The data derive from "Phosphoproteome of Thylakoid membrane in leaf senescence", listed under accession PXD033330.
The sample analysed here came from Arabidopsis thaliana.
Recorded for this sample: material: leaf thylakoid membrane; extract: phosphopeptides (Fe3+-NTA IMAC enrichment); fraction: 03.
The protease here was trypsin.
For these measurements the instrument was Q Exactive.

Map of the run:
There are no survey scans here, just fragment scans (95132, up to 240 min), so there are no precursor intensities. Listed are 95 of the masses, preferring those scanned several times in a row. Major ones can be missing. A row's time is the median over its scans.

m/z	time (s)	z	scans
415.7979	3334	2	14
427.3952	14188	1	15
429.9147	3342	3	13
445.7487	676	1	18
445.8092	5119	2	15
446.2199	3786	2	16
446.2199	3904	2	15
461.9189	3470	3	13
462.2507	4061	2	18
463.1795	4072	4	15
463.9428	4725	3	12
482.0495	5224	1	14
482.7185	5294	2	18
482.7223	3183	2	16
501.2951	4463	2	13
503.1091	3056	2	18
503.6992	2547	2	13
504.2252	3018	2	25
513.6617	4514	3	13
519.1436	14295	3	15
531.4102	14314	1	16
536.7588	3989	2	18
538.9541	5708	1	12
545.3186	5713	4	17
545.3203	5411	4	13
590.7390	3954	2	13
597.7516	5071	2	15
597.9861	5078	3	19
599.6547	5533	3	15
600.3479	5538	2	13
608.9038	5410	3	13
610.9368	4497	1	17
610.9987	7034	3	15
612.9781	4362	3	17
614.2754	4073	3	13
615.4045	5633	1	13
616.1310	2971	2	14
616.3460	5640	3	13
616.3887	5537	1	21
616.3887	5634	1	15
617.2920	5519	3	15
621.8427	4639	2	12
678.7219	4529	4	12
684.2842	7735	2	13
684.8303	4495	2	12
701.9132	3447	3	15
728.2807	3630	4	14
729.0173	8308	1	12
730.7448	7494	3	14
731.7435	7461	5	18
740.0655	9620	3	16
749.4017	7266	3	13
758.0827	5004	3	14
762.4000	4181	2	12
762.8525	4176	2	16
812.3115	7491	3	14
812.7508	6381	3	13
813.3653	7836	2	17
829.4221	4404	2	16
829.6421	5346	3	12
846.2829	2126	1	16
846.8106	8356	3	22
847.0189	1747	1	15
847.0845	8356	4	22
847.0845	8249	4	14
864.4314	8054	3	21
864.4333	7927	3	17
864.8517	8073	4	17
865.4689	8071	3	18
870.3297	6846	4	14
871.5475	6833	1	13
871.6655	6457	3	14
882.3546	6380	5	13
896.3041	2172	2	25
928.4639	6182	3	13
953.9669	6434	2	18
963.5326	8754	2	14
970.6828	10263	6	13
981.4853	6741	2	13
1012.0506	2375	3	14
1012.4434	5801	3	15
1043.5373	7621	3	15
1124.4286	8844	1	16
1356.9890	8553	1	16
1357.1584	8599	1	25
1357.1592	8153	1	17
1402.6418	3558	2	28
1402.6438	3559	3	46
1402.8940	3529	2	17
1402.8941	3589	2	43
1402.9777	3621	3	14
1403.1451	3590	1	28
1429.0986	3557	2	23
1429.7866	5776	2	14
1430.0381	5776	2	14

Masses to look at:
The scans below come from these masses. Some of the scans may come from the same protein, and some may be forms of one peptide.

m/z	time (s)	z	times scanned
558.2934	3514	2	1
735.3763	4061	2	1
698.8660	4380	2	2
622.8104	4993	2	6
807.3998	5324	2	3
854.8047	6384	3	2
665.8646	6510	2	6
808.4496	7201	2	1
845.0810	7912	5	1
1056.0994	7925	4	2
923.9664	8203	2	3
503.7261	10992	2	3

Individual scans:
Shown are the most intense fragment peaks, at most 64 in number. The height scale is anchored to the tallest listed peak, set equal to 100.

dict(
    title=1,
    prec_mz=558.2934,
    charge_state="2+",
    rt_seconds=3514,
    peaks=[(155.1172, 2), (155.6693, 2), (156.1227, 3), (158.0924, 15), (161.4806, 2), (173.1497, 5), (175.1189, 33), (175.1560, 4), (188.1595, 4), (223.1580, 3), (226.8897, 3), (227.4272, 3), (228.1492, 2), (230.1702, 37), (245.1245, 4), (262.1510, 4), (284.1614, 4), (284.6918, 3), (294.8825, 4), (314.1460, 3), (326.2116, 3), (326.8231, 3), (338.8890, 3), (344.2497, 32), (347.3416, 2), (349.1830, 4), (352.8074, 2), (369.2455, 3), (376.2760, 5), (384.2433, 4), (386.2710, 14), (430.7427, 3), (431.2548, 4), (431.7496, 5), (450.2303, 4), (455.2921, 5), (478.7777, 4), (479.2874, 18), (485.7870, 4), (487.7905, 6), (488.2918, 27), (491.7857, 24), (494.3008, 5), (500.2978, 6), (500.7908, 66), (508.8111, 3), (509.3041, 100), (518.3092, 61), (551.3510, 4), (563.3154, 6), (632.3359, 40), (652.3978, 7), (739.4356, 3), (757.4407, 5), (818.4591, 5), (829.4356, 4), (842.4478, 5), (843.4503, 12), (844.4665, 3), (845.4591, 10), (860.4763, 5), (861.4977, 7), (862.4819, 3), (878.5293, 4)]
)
Peak assignments: 158.0924 is y1-NH3, 175.1189 is y1, 230.1702 is intact tag, 245.1245 is y2-NH3, 262.1510 is y2, 349.1830 is y3, 386.2710 is b1, 450.2303 is y4, 455.2921 is b2-H3PO4, 509.3041 is precursor-H3PO4²⁺, 563.3154 is y5, 632.3359 is y6-H3PO4
Candidate: [+229.1629]-RS[+79.9663]LTSSR - 95%
Protein: CBS domain-containing protein CBSCBSPB4 (CBSCBSPB4, Q0WLC7)

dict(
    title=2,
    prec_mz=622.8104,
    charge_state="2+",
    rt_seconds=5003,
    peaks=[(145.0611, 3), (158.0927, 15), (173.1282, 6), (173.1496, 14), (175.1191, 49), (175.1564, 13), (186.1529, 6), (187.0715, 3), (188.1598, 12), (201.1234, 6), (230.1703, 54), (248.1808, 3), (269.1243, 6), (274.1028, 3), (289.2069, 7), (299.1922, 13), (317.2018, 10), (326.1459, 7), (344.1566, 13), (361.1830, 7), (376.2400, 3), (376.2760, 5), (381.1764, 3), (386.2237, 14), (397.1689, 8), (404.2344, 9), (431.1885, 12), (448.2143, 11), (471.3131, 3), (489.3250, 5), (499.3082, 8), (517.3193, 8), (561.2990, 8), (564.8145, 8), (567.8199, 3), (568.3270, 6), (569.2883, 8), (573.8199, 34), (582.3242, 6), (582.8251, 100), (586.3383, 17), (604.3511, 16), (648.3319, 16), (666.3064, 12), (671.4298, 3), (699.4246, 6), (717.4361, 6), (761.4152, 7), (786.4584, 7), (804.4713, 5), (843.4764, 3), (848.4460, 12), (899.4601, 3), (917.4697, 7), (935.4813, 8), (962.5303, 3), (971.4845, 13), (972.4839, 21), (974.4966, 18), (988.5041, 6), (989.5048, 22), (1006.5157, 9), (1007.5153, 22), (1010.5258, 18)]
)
Peak assignments: 158.0927 is y1-NH3, 175.1191 is y1, 230.1703 is intact tag, 274.1028 is SGE internal, 344.1566 is y3-NH3, 361.1830 is y3, 386.2237 is b2-H3PO4, 397.1689 is b1, 431.1885 is y4-NH3, 448.2143 is y4, 499.3082 is b3-H3PO4, 561.2990 is y5, 569.2883 is a3, 573.8199 is precursor-H3PO4²⁺, 586.3383 is b4-H3PO4, 648.3319 is y6, 666.3064 is b4-H2O, 699.4246 is b5-H3PO4, 761.4152 is y7, 786.4584 is b6-H3PO4, 843.4764 is b7-H3PO4, 848.4460 is y8
Candidate: [+229.1629]-S[+79.9663]SISLSGER - 95%
Protein: CBS domain-containing protein CBSCBSPB4 (CBSCBSPB4, Q0WLC7)

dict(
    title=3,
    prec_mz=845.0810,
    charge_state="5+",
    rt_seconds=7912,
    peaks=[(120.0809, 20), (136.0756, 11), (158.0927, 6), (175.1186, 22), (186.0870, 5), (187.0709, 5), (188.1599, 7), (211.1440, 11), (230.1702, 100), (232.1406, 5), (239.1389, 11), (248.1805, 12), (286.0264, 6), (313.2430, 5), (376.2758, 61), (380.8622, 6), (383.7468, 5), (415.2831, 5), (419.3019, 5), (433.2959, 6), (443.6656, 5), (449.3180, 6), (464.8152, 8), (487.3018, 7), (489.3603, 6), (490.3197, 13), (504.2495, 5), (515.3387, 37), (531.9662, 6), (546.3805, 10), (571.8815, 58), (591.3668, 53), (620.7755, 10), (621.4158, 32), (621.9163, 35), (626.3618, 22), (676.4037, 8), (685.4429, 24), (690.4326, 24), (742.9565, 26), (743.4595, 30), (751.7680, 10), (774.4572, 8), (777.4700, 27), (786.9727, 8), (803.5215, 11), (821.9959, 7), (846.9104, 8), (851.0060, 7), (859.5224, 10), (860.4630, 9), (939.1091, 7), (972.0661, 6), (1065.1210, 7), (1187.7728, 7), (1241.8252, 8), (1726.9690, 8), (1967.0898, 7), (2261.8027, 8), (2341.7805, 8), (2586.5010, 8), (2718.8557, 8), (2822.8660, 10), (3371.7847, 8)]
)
Peak assignments: 158.0927 is GQ-CO internal, 186.0870 is GQ internal, 187.0709 is GE internal, 230.1702 is intact tag, 376.2758 is y1, 415.2831 is b3²⁺, 464.8152 is b4²⁺, 490.3197 is y2, 515.3387 is b5²⁺, 571.8815 is b6²⁺, 591.3668 is y3, 621.4158 is b7²⁺, 621.9163 is b7²⁺ 13C, 685.4429 is b8²⁺, 690.4326 is y4, 742.9565 is b9²⁺, 743.4595 is b9²⁺ 13C, 777.4700 is b10-H2O²⁺, 803.5215 is y5, 821.9959 is b11²⁺, 860.4630 is y20³⁺, 1241.8252 is b7
Candidate: [+229.1629]-IK[+229.1629]EVTIVQDSAGQIGESQTK[+229.1629]PTS[+79.9663]PGVLVTNK[+229.1629] - 50%; alternatively [+229.1629]-IK[+229.1629]EVTIVQDS[+79.9663]AGQIGESQTK[+229.1629]PTSPGVLVTNK[+229.1629] - 15%; alternatively [+229.1629]-IK[+229.1629]EVTIVQDSAGQIGESQTK[+229.1629]PT[+79.9663]SPGVLVTNK[+229.1629] - 10%; alternatively [+229.1629]-IK[+229.1629]EVTIVQDSAGQIGES[+79.9663]QTK[+229.1629]PTSPGVLVTNK[+229.1629] - 5%
The peaks do not settle the modification site.
Protein: SMAD/FHA domain-containing protein (At2g45460, F4IG63)

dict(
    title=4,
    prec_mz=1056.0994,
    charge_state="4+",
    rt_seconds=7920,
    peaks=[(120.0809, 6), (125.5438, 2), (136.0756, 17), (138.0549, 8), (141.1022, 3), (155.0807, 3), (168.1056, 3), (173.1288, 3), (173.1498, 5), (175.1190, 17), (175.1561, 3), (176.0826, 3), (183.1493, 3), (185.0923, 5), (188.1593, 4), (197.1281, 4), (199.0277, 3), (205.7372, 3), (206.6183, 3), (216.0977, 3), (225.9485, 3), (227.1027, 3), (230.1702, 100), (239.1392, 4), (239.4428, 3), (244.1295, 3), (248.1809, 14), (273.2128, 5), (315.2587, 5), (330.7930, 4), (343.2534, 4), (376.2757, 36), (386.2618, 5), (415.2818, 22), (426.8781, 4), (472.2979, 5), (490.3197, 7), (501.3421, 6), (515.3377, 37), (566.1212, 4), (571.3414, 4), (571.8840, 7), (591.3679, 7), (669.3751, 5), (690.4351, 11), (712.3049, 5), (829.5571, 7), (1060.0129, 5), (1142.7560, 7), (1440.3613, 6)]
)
Peak assignments: 216.0977 is SAG internal, 230.1702 is intact tag, 315.2587 is a1, 343.2534 is b1, 376.2757 is y1, 415.2818 is b3²⁺, 490.3197 is y2, 515.3377 is b5²⁺, 571.8840 is b6²⁺, 591.3679 is y3, 690.4351 is y4, 829.5571 is b3, 1142.7560 is b6
Candidate: [+229.1629]-IK[+229.1629]EVTIVQDSAGQIGESQTK[+229.1629]PTS[+79.9663]PGVLVTNK[+229.1629] - 55%; alternatively [+229.1629]-IK[+229.1629]EVTIVQDSAGQIGESQTK[+229.1629]PT[+79.9663]SPGVLVTNK[+229.1629] - 10%; alternatively [+229.1629]-IK[+229.1629]EVTIVQDS[+79.9663]AGQIGESQTK[+229.1629]PTSPGVLVTNK[+229.1629] - 10%; alternatively [+229.1629]-IK[+229.1629]EVTIVQDSAGQIGES[+79.9663]QTK[+229.1629]PTSPGVLVTNK[+229.1629] - 5%
The peaks do not settle the modification site.
Protein: SMAD/FHA domain-containing protein (At2g45460, F4IG63)

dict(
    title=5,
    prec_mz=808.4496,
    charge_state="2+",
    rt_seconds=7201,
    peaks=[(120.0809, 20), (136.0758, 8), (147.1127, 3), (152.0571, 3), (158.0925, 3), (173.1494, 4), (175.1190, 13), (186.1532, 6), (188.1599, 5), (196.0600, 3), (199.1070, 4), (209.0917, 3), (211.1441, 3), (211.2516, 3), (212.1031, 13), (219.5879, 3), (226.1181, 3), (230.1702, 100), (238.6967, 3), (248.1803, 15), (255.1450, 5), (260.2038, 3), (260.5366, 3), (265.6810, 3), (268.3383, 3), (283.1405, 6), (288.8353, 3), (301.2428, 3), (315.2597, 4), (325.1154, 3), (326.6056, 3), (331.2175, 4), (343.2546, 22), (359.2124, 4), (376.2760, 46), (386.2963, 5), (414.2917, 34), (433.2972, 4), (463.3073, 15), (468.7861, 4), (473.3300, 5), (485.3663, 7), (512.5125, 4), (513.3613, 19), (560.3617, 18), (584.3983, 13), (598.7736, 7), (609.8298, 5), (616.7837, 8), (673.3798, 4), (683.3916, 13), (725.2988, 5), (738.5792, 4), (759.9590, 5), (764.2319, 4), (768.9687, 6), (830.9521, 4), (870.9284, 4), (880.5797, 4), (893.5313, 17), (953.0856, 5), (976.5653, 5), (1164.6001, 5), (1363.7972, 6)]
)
Peak assignments: 120.0809 is imm F, 230.1702 is intact tag, 315.2597 is a1, 343.2546 is b1, 376.2760 is y1, 386.2963 is a2, 414.2917 is b2, 463.3073 is y2, 485.3663 is a3, 513.3613 is b3, 560.3617 is y3, 584.3983 is b4
Candidate: [+229.1629]-LAVATGFS[+79.9663]PSK[+229.1629] - 70%; alternatively [+229.1629]-LAVAT[+79.9663]GFSPSK[+229.1629] - 30%
The peaks do not settle the modification site.
Protein: LRR receptor-like serine/threonine-protein kinase GHR1 (GHR1, C0LGQ9)

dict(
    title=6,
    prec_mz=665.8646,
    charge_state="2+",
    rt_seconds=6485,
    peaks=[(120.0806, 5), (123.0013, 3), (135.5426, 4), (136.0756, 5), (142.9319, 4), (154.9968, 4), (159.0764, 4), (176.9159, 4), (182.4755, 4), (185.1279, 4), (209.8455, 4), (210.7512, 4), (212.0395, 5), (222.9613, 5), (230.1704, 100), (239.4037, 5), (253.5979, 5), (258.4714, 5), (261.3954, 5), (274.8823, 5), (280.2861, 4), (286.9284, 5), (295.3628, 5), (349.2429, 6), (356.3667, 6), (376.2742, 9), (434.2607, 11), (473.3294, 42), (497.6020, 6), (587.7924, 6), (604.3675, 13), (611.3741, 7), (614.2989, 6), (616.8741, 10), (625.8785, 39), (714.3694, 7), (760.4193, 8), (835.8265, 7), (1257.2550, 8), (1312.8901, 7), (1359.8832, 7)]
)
Peak assignments: 120.0806 is imm F, 230.1704 is intact tag, 349.2429 is a1, 376.2742 is y1, 434.2607 is b2, 473.3294 is y2, 604.3675 is b4, 616.8741 is precursor-H3PO4²⁺, 760.4193 is b6-H3PO4
Candidate: [+229.1629]-FGLGSS[+79.9663]PK[+229.1629] - 90%; alternatively [+229.1629]-FGLGS[+79.9663]SPK[+229.1629] - 5%
The peaks do not settle the modification site.
Protein: PLAC8 family protein (AN1_LOCUS12417, A0A5S9XAY0)

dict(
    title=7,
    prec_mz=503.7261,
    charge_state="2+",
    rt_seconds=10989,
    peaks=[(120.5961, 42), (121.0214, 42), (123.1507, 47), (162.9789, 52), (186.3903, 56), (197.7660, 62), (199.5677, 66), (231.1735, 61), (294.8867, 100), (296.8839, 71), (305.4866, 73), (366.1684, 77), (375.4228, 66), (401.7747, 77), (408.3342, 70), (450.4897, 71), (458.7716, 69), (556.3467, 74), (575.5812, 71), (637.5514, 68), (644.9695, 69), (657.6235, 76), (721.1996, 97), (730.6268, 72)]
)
Peak assignments: none
Candidate: no confident match

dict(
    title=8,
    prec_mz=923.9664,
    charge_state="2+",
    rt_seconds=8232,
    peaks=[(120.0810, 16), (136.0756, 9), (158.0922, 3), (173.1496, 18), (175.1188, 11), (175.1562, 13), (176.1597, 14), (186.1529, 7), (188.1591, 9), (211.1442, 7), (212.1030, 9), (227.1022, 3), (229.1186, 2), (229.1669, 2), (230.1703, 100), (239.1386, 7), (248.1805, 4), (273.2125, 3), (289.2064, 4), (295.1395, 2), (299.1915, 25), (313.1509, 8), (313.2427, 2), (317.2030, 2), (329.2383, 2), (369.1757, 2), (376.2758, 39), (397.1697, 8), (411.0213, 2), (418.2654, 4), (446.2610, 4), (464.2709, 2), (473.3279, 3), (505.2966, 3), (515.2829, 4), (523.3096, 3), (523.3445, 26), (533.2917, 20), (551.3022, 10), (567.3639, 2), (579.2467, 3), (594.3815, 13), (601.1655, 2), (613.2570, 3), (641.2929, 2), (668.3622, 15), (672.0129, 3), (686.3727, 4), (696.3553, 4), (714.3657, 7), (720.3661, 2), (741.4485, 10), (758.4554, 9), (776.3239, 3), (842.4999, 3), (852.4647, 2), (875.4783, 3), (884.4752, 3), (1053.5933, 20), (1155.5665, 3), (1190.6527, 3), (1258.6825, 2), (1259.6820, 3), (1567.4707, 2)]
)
Peak assignments: 120.0810 is imm F, 136.0756 is imm Y, 230.1703 is intact tag, 295.1395 is PNT-H2O internal, 313.1509 is PNT internal, 369.1757 is a1, 376.2758 is y1, 397.1697 is b1, 446.2610 is b2-H3PO4, 523.3445 is y2, 533.2917 is b3-H3PO4, 594.3815 is y3, 613.2570 is b3-H2O, 696.3553 is b4-H3PO4, 741.4485 is y4, 776.3239 is b4-H2O, 842.4999 is y5, 1053.5933 is y7, 1155.5665 is b8-H3PO4
Candidate: [+229.1629]-S[+79.9663]FSYPNTFAFK[+229.1629] - 85%; alternatively [+229.1629]-SFS[+79.9663]YPNTFAFK[+229.1629] - 10%
The peaks do not settle the modification site.
Protein: CBS domain-containing protein CBSCBSPB4 (CBSCBSPB4, Q0WLC7)

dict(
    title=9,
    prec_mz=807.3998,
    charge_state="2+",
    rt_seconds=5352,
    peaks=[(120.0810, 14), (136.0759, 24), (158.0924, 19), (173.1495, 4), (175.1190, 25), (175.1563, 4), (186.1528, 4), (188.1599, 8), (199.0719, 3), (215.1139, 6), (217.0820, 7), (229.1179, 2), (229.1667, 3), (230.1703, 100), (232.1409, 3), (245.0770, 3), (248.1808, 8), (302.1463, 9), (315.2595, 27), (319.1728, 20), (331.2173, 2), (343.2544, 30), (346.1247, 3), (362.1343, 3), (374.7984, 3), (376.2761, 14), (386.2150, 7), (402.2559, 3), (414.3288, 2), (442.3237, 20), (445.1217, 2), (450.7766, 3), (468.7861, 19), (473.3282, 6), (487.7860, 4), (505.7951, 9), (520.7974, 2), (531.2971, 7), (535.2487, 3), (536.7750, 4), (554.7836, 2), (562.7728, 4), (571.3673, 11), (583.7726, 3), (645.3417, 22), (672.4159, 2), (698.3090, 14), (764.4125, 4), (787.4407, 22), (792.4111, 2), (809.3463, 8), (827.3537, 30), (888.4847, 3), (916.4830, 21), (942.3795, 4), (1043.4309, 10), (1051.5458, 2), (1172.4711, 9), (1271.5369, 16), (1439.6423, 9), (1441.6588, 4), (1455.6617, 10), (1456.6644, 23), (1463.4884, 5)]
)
Peak assignments: 136.0759 is imm Y, 158.0924 is y1-NH3, 175.1190 is y1, 199.0719 is TD-H2O internal, 215.1139 is y2-NH3, 217.0820 is TD internal, 229.1179 is VE internal, 230.1703 is intact tag, 232.1409 is y2, 245.0770 is DE internal, 302.1463 is y3-NH3, 315.2595 is a1, 319.1728 is y3, 343.2544 is b1, 346.1247 is ETD internal, 414.3288 is a2, 442.3237 is b2, 535.2487 is y5, 571.3673 is b3, 672.4159 is b4, 698.3090 is y6, 787.4407 is b5, 809.3463 is y7-H2O, 827.3537 is y7, 888.4847 is a6, 916.4830 is b6, 942.3795 is y8, 1043.4309 is y9, 1172.4711 is y10, 1271.5369 is y11
Candidate: [+229.1629]-LVETDEYSESGR - 99%
Protein: Galactolipid galactosyltransferase SFR2, chloroplastic (SFR2, Q93Y07)

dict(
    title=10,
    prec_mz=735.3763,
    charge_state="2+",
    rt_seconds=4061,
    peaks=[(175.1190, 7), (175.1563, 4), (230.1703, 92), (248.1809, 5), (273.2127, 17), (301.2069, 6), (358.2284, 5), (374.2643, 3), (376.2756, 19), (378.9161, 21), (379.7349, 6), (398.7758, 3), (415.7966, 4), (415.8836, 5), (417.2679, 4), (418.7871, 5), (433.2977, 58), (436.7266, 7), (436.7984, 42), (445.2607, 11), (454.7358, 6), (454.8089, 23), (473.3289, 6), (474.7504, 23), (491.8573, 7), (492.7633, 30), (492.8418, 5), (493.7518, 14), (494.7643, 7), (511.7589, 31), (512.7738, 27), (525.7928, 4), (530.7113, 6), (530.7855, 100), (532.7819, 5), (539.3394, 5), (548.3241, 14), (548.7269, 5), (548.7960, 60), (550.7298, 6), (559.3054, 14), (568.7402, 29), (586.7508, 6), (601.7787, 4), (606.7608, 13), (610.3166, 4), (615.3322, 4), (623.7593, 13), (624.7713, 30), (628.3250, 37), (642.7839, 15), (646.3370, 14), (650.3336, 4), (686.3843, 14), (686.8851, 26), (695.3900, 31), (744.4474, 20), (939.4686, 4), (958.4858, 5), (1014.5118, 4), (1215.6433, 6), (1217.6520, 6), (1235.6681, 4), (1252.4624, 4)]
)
Peak assignments: 230.1703 is intact tag, 273.2127 is a1, 301.2069 is b1, 358.2284 is b2, 376.2756 is y1, 417.2679 is a3, 433.2977 is y2, 445.2607 is b3, 548.3241 is y3, 559.3054 is b4, 628.3250 is b5-H3PO4, 686.3843 is precursor-H3PO4²⁺, 744.4474 is y5, 939.4686 is b8-H3PO4
Candidate: [+229.1629]-AGSNS[+79.9663]PVDGK[+229.1629] - 99%
Protein: Nuclear poly(A) polymerase 1 (PAPS1, Q9LMT2)

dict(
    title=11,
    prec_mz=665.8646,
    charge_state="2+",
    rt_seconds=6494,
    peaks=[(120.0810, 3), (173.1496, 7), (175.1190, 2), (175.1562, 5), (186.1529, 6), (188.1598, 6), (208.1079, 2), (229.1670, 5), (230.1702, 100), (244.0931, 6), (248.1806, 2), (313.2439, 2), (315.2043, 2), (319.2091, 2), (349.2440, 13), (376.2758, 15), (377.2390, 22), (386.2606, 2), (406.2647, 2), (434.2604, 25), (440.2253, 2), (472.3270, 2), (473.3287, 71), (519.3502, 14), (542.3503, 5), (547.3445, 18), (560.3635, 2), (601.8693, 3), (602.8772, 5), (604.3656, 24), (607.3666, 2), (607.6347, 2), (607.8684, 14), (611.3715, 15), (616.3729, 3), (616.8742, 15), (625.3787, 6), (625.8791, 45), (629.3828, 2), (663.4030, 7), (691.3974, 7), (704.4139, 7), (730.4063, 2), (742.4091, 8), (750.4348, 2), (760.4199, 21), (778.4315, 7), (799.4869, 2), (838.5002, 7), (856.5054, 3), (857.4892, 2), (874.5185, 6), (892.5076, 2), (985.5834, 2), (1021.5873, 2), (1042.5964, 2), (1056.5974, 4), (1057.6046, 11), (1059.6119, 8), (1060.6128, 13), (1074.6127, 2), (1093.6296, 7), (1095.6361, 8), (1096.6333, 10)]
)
Same precursor as scan 6 and at about the same time. Shared peaks include scan 6's b2, b4, y1 and y2.
Peak assignments: 120.0810 is imm F, 230.1702 is intact tag, 349.2440 is a1, 376.2758 is y1, 377.2390 is b1, 406.2647 is a2, 434.2604 is b2, 473.3287 is y2, 519.3502 is a3, 542.3503 is y3-H3PO4, 547.3445 is b3, 604.3656 is b4, 616.8742 is precursor-H3PO4²⁺, 629.3828 is y4-H3PO4, 663.4030 is a5, 691.3974 is b5, 760.4199 is b6-H3PO4, 799.4869 is y6-H3PO4, 856.5054 is y7-H3PO4
Candidate: [+229.1629]-FGLGSS[+79.9663]PK[+229.1629] - 98%
Protein: PLAC8 family protein (AN1_LOCUS12417, A0A5S9XAY0)

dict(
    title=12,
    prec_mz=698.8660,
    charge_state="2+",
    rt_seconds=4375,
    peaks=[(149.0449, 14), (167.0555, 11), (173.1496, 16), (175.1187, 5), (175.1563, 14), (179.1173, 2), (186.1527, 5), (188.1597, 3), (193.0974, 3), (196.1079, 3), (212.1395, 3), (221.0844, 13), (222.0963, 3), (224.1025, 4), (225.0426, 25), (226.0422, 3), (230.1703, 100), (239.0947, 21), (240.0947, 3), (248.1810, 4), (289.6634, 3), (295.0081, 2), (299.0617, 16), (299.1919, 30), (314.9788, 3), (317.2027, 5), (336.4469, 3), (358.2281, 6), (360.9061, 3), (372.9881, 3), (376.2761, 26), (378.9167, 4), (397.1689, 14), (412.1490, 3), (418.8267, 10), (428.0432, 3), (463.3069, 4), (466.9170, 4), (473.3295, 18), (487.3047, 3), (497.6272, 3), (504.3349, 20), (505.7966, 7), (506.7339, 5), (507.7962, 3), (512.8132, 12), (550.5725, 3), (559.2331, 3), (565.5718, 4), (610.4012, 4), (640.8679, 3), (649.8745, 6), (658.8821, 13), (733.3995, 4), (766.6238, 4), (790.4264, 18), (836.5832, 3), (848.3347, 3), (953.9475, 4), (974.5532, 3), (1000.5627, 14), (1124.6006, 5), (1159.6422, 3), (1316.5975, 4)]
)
Peak assignments: 230.1703 is intact tag, 376.2761 is y1, 397.1689 is b1, 487.3047 is y2-NH3, 504.3349 is y2, 649.8745 is precursor-H3PO4²⁺, 733.3995 is y4, 790.4264 is y5, 1000.5627 is y7
Candidate: [+229.1629]-S[+79.9663]PIGNDQK[+229.1629] - 99%
Protein: U11/U12 small nuclear ribonucleoprotein 48 kDa protein (SNRNP48, Q9M8X2)

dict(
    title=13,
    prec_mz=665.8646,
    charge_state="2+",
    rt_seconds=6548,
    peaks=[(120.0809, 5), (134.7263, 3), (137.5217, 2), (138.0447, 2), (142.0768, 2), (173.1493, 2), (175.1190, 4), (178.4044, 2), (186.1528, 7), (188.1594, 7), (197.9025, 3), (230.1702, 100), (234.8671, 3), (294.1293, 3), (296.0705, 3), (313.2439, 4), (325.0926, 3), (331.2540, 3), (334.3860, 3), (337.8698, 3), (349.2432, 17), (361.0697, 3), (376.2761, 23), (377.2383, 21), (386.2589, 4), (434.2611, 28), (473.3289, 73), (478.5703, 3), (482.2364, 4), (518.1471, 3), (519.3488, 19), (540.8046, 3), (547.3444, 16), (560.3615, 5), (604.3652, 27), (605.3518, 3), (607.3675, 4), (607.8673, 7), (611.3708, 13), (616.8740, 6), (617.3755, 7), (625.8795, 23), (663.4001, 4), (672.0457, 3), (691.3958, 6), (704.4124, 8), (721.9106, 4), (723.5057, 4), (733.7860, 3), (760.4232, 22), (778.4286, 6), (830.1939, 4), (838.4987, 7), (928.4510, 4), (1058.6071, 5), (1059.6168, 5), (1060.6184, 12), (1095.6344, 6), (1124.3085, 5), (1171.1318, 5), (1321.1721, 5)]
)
The same precursor as scan 6. Recurring here: scan 6's b2, b4, y1 and y2.
Peak assignments: 120.0809 is imm F, 230.1702 is intact tag, 349.2432 is a1, 376.2761 is y1, 377.2383 is b1, 434.2611 is b2, 473.3289 is y2, 519.3488 is a3, 547.3444 is b3, 604.3652 is b4, 616.8740 is precursor-H3PO4²⁺, 617.3755 is precursor-H3PO4²⁺ 13C, 663.4001 is a5, 691.3958 is b5, 760.4232 is b6-H3PO4
Candidate: [+229.1629]-FGLGSS[+79.9663]PK[+229.1629] - 85%; alternatively [+229.1629]-FGLGS[+79.9663]SPK[+229.1629] - 15%
The peaks do not settle the modification site.
Protein: PLAC8 family protein (AN1_LOCUS12417, A0A5S9XAY0)

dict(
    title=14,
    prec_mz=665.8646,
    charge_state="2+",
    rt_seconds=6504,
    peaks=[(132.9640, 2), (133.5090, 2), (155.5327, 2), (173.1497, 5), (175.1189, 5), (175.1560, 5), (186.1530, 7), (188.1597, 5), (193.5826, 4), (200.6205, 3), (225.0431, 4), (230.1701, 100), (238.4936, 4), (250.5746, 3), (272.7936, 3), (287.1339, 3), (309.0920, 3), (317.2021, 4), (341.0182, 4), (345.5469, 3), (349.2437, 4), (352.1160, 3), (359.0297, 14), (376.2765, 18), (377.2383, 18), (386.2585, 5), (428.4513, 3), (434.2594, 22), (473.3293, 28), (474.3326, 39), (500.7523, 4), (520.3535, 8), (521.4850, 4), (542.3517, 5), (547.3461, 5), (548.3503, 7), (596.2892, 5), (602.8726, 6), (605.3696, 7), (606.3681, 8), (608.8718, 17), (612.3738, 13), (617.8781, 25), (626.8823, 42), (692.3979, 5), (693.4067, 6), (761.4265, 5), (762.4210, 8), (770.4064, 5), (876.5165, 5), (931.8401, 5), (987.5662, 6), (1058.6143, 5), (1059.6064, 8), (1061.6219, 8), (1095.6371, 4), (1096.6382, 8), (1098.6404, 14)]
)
Same precursor as scan 6 and at about the same time. The peaks in common include that scan's b2, y1 and y2.
Peak assignments: 230.1701 is intact tag, 349.2437 is a1, 376.2765 is y1, 377.2383 is b1, 434.2594 is b2, 473.3293 is y2, 542.3517 is y3-H3PO4, 547.3461 is b3
Candidate: [+229.1629]-FGLGSS[+79.9663]PK[+229.1629] - 80%; alternatively [+229.1629]-FGLGS[+79.9663]SPK[+229.1629] - 15%
The peaks do not settle the modification site.
Protein: PLAC8 family protein (AN1_LOCUS12417, A0A5S9XAY0)

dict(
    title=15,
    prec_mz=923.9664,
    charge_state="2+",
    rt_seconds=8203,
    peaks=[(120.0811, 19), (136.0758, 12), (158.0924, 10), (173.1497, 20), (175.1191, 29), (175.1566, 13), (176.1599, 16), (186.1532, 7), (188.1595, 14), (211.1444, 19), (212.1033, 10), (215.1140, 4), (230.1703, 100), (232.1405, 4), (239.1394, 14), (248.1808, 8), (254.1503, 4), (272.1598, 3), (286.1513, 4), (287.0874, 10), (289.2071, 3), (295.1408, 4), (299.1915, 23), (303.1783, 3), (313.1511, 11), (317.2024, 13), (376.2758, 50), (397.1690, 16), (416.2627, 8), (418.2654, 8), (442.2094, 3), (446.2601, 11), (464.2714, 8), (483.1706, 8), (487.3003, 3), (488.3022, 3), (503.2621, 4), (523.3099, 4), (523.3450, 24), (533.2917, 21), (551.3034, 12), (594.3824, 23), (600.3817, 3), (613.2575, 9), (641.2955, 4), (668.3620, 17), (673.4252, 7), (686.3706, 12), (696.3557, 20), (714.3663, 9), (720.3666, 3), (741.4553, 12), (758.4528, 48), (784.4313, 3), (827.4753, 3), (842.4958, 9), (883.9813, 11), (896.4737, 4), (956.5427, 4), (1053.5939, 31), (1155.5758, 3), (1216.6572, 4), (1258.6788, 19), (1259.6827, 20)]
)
Same precursor as scan 8 and at about the same time. A modification may sit on another residue here, which would move the fragments between the two sites. The peaks in common include that scan's y1, y2, y3, y4, y5 and y7.
Peak assignments: 120.0811 is imm F, 136.0758 is imm Y, 230.1703 is intact tag, 289.2071 is a1, 295.1408 is PNT-H2O internal, 313.1511 is PNT internal, 317.2024 is b1, 376.2758 is y1, 446.2601 is b2-H2O, 464.2714 is b2, 523.3450 is y2, 533.2917 is b3-H3PO4, 594.3824 is y3, 613.2575 is b3-H2O, 696.3557 is b4-H3PO4, 741.4553 is y4, 842.4958 is y5, 956.5427 is y6, 1053.5939 is y7, 1155.5758 is b8-H3PO4, 1216.6572 is y8
Candidate: [+229.1629]-SFS[+79.9663]YPNTFAFK[+229.1629] - 70%; alternatively [+229.1629]-S[+79.9663]FSYPNTFAFK[+229.1629] - 30%
The peaks do not settle the modification site.
Protein: CBS domain-containing protein CBSCBSPB4 (CBSCBSPB4, Q0WLC7)

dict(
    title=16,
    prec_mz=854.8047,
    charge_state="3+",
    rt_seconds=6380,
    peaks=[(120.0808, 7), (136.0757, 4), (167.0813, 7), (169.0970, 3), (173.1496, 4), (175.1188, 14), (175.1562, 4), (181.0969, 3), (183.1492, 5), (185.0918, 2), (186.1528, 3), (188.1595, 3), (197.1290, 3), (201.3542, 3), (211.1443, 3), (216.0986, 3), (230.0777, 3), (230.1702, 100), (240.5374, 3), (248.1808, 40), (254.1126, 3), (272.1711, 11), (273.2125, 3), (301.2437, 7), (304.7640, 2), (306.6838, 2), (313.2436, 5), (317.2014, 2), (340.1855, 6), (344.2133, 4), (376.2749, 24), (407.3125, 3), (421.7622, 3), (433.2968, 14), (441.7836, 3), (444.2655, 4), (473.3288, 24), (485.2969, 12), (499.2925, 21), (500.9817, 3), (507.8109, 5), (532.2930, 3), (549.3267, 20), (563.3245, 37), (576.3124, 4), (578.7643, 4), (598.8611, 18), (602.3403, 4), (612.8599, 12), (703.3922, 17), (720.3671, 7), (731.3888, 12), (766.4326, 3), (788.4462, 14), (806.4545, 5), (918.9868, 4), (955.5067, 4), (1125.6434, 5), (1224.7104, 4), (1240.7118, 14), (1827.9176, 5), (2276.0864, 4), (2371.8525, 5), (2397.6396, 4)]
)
Peak assignments: 136.0757 is imm Y, 230.1702 is intact tag, 376.2749 is y1, 563.3245 is b5²⁺, 612.8599 is b6²⁺, 1125.6434 is b5, 1224.7104 is b6
Candidate: [+229.1629]-K[+229.1629]PVY[+79.9663]VVHSPPNTDVDK[+229.1629] - 90%
Protein: Late embryogenesis abundant protein LEA-2 subgroup domain-containing protein (AXX17_At4g40200, A0A178UX96)

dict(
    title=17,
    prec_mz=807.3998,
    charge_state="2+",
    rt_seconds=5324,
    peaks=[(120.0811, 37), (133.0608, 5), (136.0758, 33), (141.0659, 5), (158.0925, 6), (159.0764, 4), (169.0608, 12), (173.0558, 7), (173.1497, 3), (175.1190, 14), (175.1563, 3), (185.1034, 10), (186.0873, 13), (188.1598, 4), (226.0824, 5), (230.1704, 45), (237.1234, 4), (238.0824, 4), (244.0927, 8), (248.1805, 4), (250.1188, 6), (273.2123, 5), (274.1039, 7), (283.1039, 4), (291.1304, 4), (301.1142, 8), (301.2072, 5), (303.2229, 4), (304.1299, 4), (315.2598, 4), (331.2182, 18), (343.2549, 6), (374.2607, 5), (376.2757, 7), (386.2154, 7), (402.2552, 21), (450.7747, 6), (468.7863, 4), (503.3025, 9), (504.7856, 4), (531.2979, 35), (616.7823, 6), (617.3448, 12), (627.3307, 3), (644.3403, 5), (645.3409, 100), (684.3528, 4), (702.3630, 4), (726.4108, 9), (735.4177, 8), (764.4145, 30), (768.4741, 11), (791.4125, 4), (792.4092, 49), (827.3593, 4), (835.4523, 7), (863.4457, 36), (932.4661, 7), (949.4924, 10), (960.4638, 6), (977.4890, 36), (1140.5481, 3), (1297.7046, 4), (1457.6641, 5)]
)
The same precursor as scan 9 and at about the same time. Shared peaks include scan 9's b1, y1 and y7.
Peak assignments: 136.0758 is imm Y, 158.0925 is y1-NH3, 175.1190 is y1, 230.1704 is intact tag, 315.2598 is a1, 343.2549 is b1, 827.3593 is y7
Candidate: [+229.1629]-LVETDEYSESGR - 90%
Protein: Galactolipid galactosyltransferase SFR2, chloroplastic (SFR2, Q93Y07)

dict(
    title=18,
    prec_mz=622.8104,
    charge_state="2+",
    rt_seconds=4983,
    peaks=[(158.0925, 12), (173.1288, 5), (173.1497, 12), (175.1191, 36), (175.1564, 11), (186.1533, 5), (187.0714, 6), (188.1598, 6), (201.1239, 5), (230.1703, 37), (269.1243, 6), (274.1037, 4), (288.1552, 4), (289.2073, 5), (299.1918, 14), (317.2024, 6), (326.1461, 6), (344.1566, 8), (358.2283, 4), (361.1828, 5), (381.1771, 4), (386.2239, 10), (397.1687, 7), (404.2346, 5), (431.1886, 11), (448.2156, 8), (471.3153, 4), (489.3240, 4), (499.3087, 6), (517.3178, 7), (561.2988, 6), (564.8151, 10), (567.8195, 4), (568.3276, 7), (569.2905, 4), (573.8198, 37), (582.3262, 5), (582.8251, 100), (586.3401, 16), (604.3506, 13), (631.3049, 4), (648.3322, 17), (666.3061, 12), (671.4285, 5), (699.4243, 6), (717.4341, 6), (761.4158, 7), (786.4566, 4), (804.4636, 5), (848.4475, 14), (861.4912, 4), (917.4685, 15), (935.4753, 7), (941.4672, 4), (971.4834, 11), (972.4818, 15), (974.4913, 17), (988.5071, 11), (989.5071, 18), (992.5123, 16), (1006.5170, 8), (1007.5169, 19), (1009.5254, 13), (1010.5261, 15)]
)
The same precursor as scan 2 and at about the same time. Recurring here: that scan's b1, y1, y3, y4, y5, y6, y7 and y8.
Peak assignments: 158.0925 is y1-NH3, 175.1191 is y1, 230.1703 is intact tag, 274.1037 is SGE internal, 288.1552 is SIS internal, 344.1566 is y3-NH3, 361.1828 is y3, 386.2239 is b2-H3PO4, 397.1687 is b1, 431.1886 is y4-NH3, 448.2156 is y4, 499.3087 is b3-H3PO4, 561.2988 is y5, 569.2905 is a3, 573.8198 is precursor-H3PO4²⁺, 586.3401 is b4-H3PO4, 631.3049 is y6-NH3, 648.3322 is y6, 666.3061 is b4-H2O, 699.4243 is b5-H3PO4, 761.4158 is y7, 786.4566 is b6-H3PO4, 848.4475 is y8
Candidate: [+229.1629]-S[+79.9663]SISLSGER - 95%
Protein: CBS domain-containing protein CBSCBSPB4 (CBSCBSPB4, Q0WLC7)

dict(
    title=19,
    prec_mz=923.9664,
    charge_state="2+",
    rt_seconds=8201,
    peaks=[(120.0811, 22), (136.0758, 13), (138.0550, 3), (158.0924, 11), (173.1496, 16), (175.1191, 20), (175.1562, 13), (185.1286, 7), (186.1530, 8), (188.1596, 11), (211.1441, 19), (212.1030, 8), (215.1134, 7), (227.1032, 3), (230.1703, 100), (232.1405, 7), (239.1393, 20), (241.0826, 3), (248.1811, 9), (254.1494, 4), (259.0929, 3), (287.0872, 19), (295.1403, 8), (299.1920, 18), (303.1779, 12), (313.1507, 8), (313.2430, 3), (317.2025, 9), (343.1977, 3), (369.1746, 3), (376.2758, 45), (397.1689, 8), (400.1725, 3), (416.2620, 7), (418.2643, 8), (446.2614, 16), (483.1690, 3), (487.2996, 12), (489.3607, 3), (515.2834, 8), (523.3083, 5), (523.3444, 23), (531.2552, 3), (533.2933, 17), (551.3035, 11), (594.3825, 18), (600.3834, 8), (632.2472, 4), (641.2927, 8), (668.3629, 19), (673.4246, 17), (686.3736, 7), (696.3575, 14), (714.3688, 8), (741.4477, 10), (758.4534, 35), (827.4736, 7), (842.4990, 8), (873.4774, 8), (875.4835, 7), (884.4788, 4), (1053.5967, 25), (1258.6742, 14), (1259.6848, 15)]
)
Same precursor as scan 8. Recurring here: that scan's b1, y1, y2, y3, y4, y5 and y7.
Peak assignments: 120.0811 is imm F, 136.0758 is imm Y, 230.1703 is intact tag, 295.1403 is PNT-H2O internal, 313.1507 is PNT internal, 369.1746 is a1, 376.2758 is y1, 397.1689 is b1, 446.2614 is b2-H3PO4, 523.3444 is y2, 531.2552 is PNTFA internal, 533.2933 is b3-H3PO4, 594.3825 is y3, 696.3575 is b4-H3PO4, 741.4477 is y4, 842.4990 is y5, 1053.5967 is y7
Candidate: [+229.1629]-S[+79.9663]FSYPNTFAFK[+229.1629] - 80%; alternatively [+229.1629]-SFS[+79.9663]YPNTFAFK[+229.1629] - 15%
The peaks do not settle the modification site.
Protein: CBS domain-containing protein CBSCBSPB4 (CBSCBSPB4, Q0WLC7)

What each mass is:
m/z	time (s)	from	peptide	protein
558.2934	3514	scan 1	[+229.1629]-RS[+79.9663]LTSSR	CBSCBSPB4
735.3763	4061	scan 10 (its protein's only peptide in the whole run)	[+229.1629]-AGSNS[+79.9663]PVDGK[+229.1629]	PAPS1 (rests on one peptide)
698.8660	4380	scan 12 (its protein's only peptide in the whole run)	[+229.1629]-S[+79.9663]PIGNDQK[+229.1629]	SNRNP48 (rests on one peptide)
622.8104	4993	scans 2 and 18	[+229.1629]-S[+79.9663]SISLSGER	CBSCBSPB4
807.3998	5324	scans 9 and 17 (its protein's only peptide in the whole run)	[+229.1629]-LVETDEYSESGR	SFR2 (rests on one peptide)
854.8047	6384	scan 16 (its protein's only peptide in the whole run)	[+229.1629]-K[+229.1629]PVY[+79.9663]VVHSPPNTDVDK[+229.1629]	Late embryogenesis abundant protein LEA-2 subgroup domain-containing protein (A0A178UX96) (rests on one peptide)
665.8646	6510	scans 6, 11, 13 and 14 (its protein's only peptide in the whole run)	[+229.1629]-FGLGSS[+79.9663]PK[+229.1629]	PLAC8 family protein (A0A5S9XAY0) (rests on one peptide)
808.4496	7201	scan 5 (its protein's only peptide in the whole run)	[+229.1629]-LAVATGFS[+79.9663]PSK[+229.1629] (site uncertain)	GHR1 (rests on one peptide)
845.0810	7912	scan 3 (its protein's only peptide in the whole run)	[+229.1629]-IK[+229.1629]EVTIVQDSAGQIGESQTK[+229.1629]PTS[+79.9663]PGVLVTNK[+229.1629] (site uncertain)	SMAD/FHA domain-containing protein (F4IG63) (rests on one peptide)
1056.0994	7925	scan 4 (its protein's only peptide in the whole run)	[+229.1629]-IK[+229.1629]EVTIVQDSAGQIGESQTK[+229.1629]PTS[+79.9663]PGVLVTNK[+229.1629] (site uncertain)	SMAD/FHA domain-containing protein (F4IG63) (rests on one peptide)
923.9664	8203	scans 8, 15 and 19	[+229.1629]-S[+79.9663]FSYPNTFAFK[+229.1629] (site uncertain)	CBSCBSPB4
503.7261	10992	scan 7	unknown	-

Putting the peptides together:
- Scans 1, 2, 8, 15, 18 and 19: 3 peptides of CBS domain-containing protein CBSCBSPB4 (CBSCBSPB4, Q0WLC7). These scans cover residues 42-57 and 407-417 of its 548 residues.